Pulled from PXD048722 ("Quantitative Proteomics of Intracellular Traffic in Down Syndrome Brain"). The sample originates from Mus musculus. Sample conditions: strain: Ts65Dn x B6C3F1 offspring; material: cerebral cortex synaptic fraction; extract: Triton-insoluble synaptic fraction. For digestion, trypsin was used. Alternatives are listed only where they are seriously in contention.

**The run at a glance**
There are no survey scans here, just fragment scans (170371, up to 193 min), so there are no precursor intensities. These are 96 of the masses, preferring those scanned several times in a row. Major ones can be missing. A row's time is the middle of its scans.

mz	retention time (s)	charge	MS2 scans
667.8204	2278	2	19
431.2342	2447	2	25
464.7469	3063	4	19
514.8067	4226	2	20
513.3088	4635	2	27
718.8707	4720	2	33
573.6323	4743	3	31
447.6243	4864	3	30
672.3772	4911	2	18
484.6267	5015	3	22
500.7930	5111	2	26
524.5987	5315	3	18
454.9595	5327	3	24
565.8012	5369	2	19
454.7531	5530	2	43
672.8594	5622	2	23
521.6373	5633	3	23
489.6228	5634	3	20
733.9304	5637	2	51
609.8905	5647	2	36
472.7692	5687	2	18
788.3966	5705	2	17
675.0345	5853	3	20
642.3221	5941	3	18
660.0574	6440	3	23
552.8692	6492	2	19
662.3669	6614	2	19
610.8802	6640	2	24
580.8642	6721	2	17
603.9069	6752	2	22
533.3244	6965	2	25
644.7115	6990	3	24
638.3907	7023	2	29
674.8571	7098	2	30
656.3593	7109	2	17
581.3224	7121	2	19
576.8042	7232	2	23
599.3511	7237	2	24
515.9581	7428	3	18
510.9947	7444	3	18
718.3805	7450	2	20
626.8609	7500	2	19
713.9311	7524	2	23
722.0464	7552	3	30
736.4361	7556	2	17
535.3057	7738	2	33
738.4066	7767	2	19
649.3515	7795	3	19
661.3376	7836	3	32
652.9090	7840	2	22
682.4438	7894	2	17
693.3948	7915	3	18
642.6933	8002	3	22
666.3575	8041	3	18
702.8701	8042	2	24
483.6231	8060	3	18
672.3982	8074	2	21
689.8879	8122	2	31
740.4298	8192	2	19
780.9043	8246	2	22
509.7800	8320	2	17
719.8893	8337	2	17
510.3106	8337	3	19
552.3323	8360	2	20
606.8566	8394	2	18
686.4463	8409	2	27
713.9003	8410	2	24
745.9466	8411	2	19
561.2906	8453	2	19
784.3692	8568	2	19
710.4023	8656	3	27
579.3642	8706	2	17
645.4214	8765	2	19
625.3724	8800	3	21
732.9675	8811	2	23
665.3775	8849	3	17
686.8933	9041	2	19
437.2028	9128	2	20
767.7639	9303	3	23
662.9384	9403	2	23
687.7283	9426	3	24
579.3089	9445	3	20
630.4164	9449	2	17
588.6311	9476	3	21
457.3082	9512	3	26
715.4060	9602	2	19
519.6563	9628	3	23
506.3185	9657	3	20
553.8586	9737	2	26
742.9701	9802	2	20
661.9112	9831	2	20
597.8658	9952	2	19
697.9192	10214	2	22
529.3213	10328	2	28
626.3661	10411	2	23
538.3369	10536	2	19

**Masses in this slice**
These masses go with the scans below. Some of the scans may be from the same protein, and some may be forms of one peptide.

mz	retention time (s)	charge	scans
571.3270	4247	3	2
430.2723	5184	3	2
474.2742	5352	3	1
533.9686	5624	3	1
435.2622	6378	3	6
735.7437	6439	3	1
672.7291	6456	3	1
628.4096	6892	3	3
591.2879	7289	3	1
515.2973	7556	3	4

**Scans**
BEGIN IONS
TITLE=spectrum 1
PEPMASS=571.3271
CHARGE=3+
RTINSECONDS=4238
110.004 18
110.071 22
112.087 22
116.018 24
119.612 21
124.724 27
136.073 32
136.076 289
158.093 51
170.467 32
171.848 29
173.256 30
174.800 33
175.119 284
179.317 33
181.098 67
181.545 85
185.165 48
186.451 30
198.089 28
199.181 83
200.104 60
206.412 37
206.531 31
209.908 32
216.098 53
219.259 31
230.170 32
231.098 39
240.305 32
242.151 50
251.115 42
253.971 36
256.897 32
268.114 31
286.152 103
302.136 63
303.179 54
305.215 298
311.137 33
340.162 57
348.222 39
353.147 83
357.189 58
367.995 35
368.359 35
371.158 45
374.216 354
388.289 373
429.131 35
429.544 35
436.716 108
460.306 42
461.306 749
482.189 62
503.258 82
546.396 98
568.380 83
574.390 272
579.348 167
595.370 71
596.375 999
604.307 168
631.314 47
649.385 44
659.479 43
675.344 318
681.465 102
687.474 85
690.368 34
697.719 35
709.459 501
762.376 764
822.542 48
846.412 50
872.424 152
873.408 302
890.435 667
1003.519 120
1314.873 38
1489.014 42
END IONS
Top candidate: YK[TMTpro]LLQSATEAQR, very strong, 99%
Interpreted peaks:
112.087 → imm(R-NH3)
136.076 → imm(Y)
158.093 → y1-NH3
175.119 → y1
198.089 → int(QS-H2O)
200.104 → int(AQ)
216.098 → int(QS)
231.098 → int(TE)
242.151 → int(LQ)
286.152 → y2-NH3
302.136 → int(ATE)
303.179 → y2
305.215 → tag ion
357.189 → y3-NH3
374.216 → y3
436.716 → y8-H2O^2+
503.258 → y4
546.396 → int(K[TMTpro]L)
568.380 → a2
579.348 → b2-NH3
596.375 → b2
604.307 → y5
659.479 → int(K[TMTpro]LL)
675.344 → y6
681.465 → a3
709.459 → b3
762.376 → y7
822.542 → b4
872.424 → y8-H2O
873.408 → y8-NH3
890.435 → y8
1003.519 → y9

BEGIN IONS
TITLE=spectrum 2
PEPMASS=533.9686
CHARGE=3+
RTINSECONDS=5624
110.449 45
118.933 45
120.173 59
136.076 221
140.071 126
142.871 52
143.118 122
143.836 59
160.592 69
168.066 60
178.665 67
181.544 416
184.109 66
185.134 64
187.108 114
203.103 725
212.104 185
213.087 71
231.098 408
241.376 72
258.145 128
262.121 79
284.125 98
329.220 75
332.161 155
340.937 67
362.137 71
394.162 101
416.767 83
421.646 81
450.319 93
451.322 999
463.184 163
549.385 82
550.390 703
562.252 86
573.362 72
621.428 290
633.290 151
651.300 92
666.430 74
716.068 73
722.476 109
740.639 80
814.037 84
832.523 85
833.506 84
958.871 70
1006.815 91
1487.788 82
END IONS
Top candidate: TEYSVAVQTAVK[TMTpro], very strong, 99%
Interpreted peaks:
136.076 → imm(Y)
187.108 → int(SV)
203.103 → a2
213.087 → b2-H2O
231.098 → b2
258.145 → int(SVA)
394.162 → b3
416.767 → y5-H2O^2+
451.322 → y1
463.184 → b4-H2O
550.390 → y2
562.252 → b5-H2O
621.428 → y3
633.290 → b6-H2O
651.300 → b6
722.476 → y4
832.523 → y5-H2O
833.506 → y5-NH3

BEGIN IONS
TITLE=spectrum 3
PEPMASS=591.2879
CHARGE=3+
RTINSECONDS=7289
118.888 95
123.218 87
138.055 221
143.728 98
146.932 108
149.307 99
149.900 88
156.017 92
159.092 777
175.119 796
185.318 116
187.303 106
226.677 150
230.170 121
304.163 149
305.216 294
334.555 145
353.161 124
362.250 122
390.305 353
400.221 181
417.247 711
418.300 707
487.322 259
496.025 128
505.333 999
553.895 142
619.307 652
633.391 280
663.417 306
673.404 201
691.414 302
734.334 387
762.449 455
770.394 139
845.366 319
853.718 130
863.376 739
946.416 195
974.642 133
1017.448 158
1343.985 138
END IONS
Top candidate: [TMTpro]-ISWAM[Oxidation]EDSDLER, very strong, 99%
Interpreted peaks:
159.092 → imm(W)
175.119 → y1
304.163 → y2
305.216 → tag ion
390.305 → a1
400.221 → y3-NH3
417.247 → y3
418.300 → b1
487.322 → b2-H2O
505.333 → b2
619.307 → y5
663.417 → a3
673.404 → b3-H2O
691.414 → b3
734.334 → y6
762.449 → b4
845.366 → y7-H2O
863.376 → y7
946.416 → y8-CH4SO
1017.448 → y9-CH4SO

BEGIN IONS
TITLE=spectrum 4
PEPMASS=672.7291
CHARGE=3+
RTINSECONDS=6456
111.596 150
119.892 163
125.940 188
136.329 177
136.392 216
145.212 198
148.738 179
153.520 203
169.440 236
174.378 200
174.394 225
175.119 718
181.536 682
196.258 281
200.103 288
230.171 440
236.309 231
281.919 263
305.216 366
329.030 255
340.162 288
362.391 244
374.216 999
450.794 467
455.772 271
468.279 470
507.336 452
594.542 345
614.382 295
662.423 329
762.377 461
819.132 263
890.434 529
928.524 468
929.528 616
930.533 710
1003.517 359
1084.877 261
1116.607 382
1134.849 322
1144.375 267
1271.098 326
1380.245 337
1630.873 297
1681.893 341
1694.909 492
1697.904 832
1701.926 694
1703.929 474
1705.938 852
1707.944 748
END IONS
Relative to scan 1, the neutral mass is about 304.21 Da heavier. Shared peaks include that scan's y1, y3, y7, y8 and y9.
Top candidate: [TMTpro]-YK[TMTpro]LLQSATEAQR, very strong, 99%
Interpreted peaks:
175.119 → y1
305.216 → tag ion
374.216 → y3
450.794 → b2^2+
468.279 → b1
507.336 → b3^2+
662.423 → b6-H2O^2+
762.377 → y7
890.434 → y8
1003.517 → y9
1116.607 → y10

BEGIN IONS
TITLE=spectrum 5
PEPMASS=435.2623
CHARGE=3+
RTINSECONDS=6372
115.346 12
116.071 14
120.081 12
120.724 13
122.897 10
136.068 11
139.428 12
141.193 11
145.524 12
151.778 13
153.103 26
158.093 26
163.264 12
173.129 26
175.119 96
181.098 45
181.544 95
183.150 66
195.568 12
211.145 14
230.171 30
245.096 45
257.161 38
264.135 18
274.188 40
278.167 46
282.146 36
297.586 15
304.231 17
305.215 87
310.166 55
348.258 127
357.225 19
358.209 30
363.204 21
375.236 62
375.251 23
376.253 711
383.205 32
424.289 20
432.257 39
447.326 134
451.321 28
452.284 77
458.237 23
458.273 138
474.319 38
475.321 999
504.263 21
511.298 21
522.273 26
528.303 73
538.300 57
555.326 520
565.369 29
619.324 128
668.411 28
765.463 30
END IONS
Top candidate: [TMTpro]-AVPLPM[Oxidation]TVR, very strong, 99%
Interpreted peaks:
158.093 → y1-NH3
175.119 → y1
183.150 → int(PL-CO)
211.145 → int(PL)
245.096 → int(PM[Oxidation])
257.161 → y2-NH3
274.188 → y2
278.167 → y5-CH4SO^2+
305.215 → tag ion
310.166 → y5^2+
348.258 → a1
357.225 → y3-H2O
358.209 → y3-NH3
375.236 → y3
376.253 → b1
447.326 → a2
458.273 → y4-CH4SO
475.321 → b2
504.263 → y4-H2O
522.273 → y4
555.326 → y5-CH4SO
619.324 → y5
668.411 → y6-CH4SO
765.463 → y7-CH4SO

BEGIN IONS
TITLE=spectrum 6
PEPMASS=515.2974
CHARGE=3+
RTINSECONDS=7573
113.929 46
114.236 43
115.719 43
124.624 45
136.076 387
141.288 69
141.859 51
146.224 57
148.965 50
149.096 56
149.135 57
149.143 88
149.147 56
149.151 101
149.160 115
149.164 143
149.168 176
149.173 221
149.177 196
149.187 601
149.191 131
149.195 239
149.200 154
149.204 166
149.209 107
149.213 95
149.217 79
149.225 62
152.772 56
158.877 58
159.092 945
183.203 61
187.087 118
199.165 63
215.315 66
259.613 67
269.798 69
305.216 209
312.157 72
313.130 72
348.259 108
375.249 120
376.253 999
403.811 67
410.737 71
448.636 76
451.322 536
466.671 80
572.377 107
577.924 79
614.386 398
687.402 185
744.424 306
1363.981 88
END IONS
Top candidate: [TMTpro]-APVDGWYK[TMTpro], very strong, 99%
Interpreted peaks:
136.076 → imm(Y)
159.092 → imm(W)
305.216 → tag ion
312.157 → int(PVD)
348.259 → a1
376.253 → b1
451.322 → y1
572.377 → b3
614.386 → y2
687.402 → b4
744.424 → b5

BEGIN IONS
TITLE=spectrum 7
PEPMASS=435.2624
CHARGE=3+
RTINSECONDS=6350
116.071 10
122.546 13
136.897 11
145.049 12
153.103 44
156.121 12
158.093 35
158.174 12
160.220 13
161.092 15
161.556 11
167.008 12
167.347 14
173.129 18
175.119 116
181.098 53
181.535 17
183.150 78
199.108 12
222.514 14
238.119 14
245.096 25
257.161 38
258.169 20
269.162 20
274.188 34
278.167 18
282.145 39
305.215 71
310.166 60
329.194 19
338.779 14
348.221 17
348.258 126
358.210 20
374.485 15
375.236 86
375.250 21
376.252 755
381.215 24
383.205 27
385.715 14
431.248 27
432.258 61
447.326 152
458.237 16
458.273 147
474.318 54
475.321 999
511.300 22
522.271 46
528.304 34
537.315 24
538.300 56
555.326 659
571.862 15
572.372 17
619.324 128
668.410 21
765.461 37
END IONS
The same precursor as scan 5 and at about the same time. Recurring here: scan 5's b1, b2, y1, y2, y3, y4, y5 and y5^2+.
Top candidate: [TMTpro]-AVPLPM[Oxidation]TVR, very strong, 99%
Interpreted peaks:
158.093 → y1-NH3
175.119 → y1
245.096 → int(PM[Oxidation])
257.161 → y2-NH3
274.188 → y2
278.167 → y5-CH4SO^2+
305.215 → tag ion
310.166 → y5^2+
348.258 → a1
358.210 → y3-NH3
375.236 → y3
376.252 → b1
447.326 → a2
458.273 → y4-CH4SO
475.321 → b2
522.271 → y4
555.326 → y5-CH4SO
572.372 → b3
619.324 → y5
668.410 → y6-CH4SO
765.461 → y7-CH4SO

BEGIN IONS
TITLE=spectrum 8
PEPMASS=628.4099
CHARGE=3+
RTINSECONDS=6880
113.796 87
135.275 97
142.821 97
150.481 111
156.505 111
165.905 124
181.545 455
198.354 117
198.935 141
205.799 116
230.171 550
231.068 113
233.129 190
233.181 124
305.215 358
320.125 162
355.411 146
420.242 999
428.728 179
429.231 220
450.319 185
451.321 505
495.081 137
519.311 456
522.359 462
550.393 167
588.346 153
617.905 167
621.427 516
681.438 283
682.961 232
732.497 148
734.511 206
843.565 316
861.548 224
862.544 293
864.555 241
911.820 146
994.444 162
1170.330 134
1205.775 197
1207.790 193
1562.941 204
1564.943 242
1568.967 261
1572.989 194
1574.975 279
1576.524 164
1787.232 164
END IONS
Top candidate: [TMTpro]-DVPTK[TMTpro]LVAK[TMTpro], very strong, 99%
Interpreted peaks:
305.215 → tag ion
420.242 → b1
451.321 → y1
519.311 → b2
522.359 → y2
621.427 → y3
681.438 → b7^2+
682.961 → y7^2+
732.497 → y8^2+
734.511 → y4
843.565 → int(PTK[TMTpro]LV)

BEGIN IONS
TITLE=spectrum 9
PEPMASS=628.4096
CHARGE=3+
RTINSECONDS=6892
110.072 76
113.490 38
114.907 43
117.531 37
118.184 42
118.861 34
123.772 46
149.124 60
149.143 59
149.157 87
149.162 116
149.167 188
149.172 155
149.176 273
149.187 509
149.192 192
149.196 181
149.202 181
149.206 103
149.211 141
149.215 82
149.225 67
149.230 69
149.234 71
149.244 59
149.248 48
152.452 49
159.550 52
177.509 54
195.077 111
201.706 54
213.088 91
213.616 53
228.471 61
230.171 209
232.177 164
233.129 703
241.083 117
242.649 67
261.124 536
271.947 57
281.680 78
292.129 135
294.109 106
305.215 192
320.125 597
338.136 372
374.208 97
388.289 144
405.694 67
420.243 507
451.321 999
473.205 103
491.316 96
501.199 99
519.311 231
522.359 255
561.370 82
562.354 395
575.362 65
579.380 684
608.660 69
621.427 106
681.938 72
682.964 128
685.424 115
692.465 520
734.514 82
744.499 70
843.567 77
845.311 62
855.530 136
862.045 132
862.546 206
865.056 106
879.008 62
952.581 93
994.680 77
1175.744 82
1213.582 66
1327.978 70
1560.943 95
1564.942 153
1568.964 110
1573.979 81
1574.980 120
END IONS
The same precursor as scan 8 and at about the same time. Recurring here: scan 8's b1, b2, y1, y2, y3, y4 and y7^2+.
Top candidate: [TMTpro]-DVPTK[TMTpro]LVAK[TMTpro], very strong, 99%
Interpreted peaks:
305.215 → tag ion
420.243 → b1
451.321 → y1
491.316 → a2
519.311 → b2
522.359 → y2
575.362 → b5^2+
621.427 → y3
682.964 → y7^2+
734.514 → y4

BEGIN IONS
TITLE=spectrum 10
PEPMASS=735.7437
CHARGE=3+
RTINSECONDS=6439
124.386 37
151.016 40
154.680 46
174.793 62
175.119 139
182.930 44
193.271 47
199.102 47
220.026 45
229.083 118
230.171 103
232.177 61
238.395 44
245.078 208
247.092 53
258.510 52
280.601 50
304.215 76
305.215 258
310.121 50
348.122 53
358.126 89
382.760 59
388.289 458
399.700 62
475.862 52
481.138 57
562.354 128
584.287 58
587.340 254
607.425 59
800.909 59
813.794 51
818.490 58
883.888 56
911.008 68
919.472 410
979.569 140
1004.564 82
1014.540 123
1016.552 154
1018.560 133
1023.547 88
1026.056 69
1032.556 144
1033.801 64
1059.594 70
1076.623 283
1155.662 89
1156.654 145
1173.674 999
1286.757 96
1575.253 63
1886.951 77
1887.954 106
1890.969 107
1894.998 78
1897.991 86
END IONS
Top candidate: [Acetyl]-ADEEK[TMTpro]LPPGWEK[TMTpro]R, very strong, 99%
Interpreted peaks:
175.119 → y1
229.083 → b2
245.078 → int(DE)
304.215 → y2^2+
305.215 → tag ion
358.126 → b3
562.354 → int(EK[TMTpro])
587.340 → y7^2+
607.425 → y2
919.472 → b5
979.569 → y5
1004.564 → a6
1014.540 → b6-H2O
1032.556 → b6
1059.594 → y6-NH3
1076.623 → y6
1155.662 → y7-H2O
1156.654 → y7-NH3
1173.674 → y7
1286.757 → y8

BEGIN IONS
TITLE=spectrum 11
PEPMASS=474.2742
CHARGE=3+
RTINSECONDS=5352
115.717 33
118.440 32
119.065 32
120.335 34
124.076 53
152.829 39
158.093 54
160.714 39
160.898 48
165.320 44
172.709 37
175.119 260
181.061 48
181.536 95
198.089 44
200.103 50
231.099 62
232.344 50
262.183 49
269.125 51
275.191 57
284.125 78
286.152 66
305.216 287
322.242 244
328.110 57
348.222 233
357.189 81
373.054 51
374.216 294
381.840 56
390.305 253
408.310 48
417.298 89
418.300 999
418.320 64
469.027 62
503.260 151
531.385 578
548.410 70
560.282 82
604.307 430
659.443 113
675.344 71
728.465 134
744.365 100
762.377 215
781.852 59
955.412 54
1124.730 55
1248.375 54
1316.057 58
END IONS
Relative to scan 1, the neutral mass is about 291.16 Da lighter. The peaks in common include scan 1's y1, y3, y4, y5, y6 and y7. Moved by the same mass: scan 1's b3 to 418.300 (b1 here), b4 to 531.385 (b2 here).
Top candidate: [TMTpro]-LLQSATEAQR, very strong, 99%
Interpreted peaks:
158.093 → y1-NH3
175.119 → y1
200.103 → int(AQ)
231.099 → int(TE)
286.152 → y2-NH3
305.216 → tag ion
357.189 → y3-NH3
374.216 → y3
390.305 → a1
418.300 → b1
503.260 → y4
531.385 → b2
604.307 → y5
659.443 → b3
675.344 → y6
728.465 → b4-H2O
744.365 → y7-H2O
762.377 → y7

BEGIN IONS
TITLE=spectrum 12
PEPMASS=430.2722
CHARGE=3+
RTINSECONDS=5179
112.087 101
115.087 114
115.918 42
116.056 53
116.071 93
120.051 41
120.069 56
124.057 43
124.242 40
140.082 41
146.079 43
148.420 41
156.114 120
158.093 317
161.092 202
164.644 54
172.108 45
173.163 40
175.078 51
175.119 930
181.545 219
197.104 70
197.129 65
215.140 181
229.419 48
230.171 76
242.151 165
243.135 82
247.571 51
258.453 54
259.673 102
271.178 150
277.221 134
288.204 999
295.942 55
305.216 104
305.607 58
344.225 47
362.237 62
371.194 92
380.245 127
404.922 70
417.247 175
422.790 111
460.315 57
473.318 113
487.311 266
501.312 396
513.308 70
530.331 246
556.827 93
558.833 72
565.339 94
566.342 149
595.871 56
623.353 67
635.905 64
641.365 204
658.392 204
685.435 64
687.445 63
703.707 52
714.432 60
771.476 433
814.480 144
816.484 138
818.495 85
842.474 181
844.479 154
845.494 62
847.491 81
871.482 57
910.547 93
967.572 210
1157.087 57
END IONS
Top candidate: [TMTpro]-GRLQLEIR, very strong, 99%
Interpreted peaks:
112.087 → imm(R-NH3)
158.093 → y1-NH3
175.119 → y1
215.140 → int(LE-CO)
242.151 → int(LQ)
243.135 → int(LE)
259.673 → b2^2+
271.178 → y2-NH3
288.204 → y2
305.216 → tag ion
362.237 → b1
371.194 → int(QLE)
380.245 → b4^2+
417.247 → y3
501.312 → b6^2+
513.308 → y4-NH3
530.331 → y4
641.365 → y5-NH3
658.392 → y5
771.476 → y6
910.547 → y7-NH3

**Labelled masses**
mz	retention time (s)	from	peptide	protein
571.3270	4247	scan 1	YK[TMTpro]LLQSATEAQR	Brinp1
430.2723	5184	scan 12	[TMTpro]-GRLQLEIR	Prkcg
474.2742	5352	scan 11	[TMTpro]-LLQSATEAQR	Brinp1
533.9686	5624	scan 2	TEYSVAVQTAVK[TMTpro]	Phyhip
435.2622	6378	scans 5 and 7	[TMTpro]-AVPLPM[Oxidation]TVR	Phyhip (or a close relative)
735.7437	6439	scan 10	[Acetyl]-ADEEK[TMTpro]LPPGWEK[TMTpro]R	Pin1
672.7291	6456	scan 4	[TMTpro]-YK[TMTpro]LLQSATEAQR	Brinp1
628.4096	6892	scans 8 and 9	[TMTpro]-DVPTK[TMTpro]LVAK[TMTpro]	Phyhip (or a close relative)
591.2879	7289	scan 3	[TMTpro]-ISWAM[Oxidation]EDSDLER	Phyhip
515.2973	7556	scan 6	[TMTpro]-APVDGWYK[TMTpro]	Prkcg

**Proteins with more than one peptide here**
- Scans 1, 4 and 11: 2 peptides of BMP/retinoic acid-inducible neural-specific protein 1 (Brinp1, Q920P3). These scans cover residues 342-353 of its 760 residues.
- Scans 2, 3, 5, 7, 8 and 9: 4 peptides of Phytanoyl-CoA hydroxylase-interacting protein (Phyhip, Q8K0S0). These scans cover residues 22-33, 56-73 and 82-93 of its 330 residues. 2 of the peptides could also come from a close relative.
- Scans 6 and 12: 2 peptides of Protein kinase C gamma type (Prkcg, P63318). These scans cover residues 159-166 and 269-276 of its 697 residues.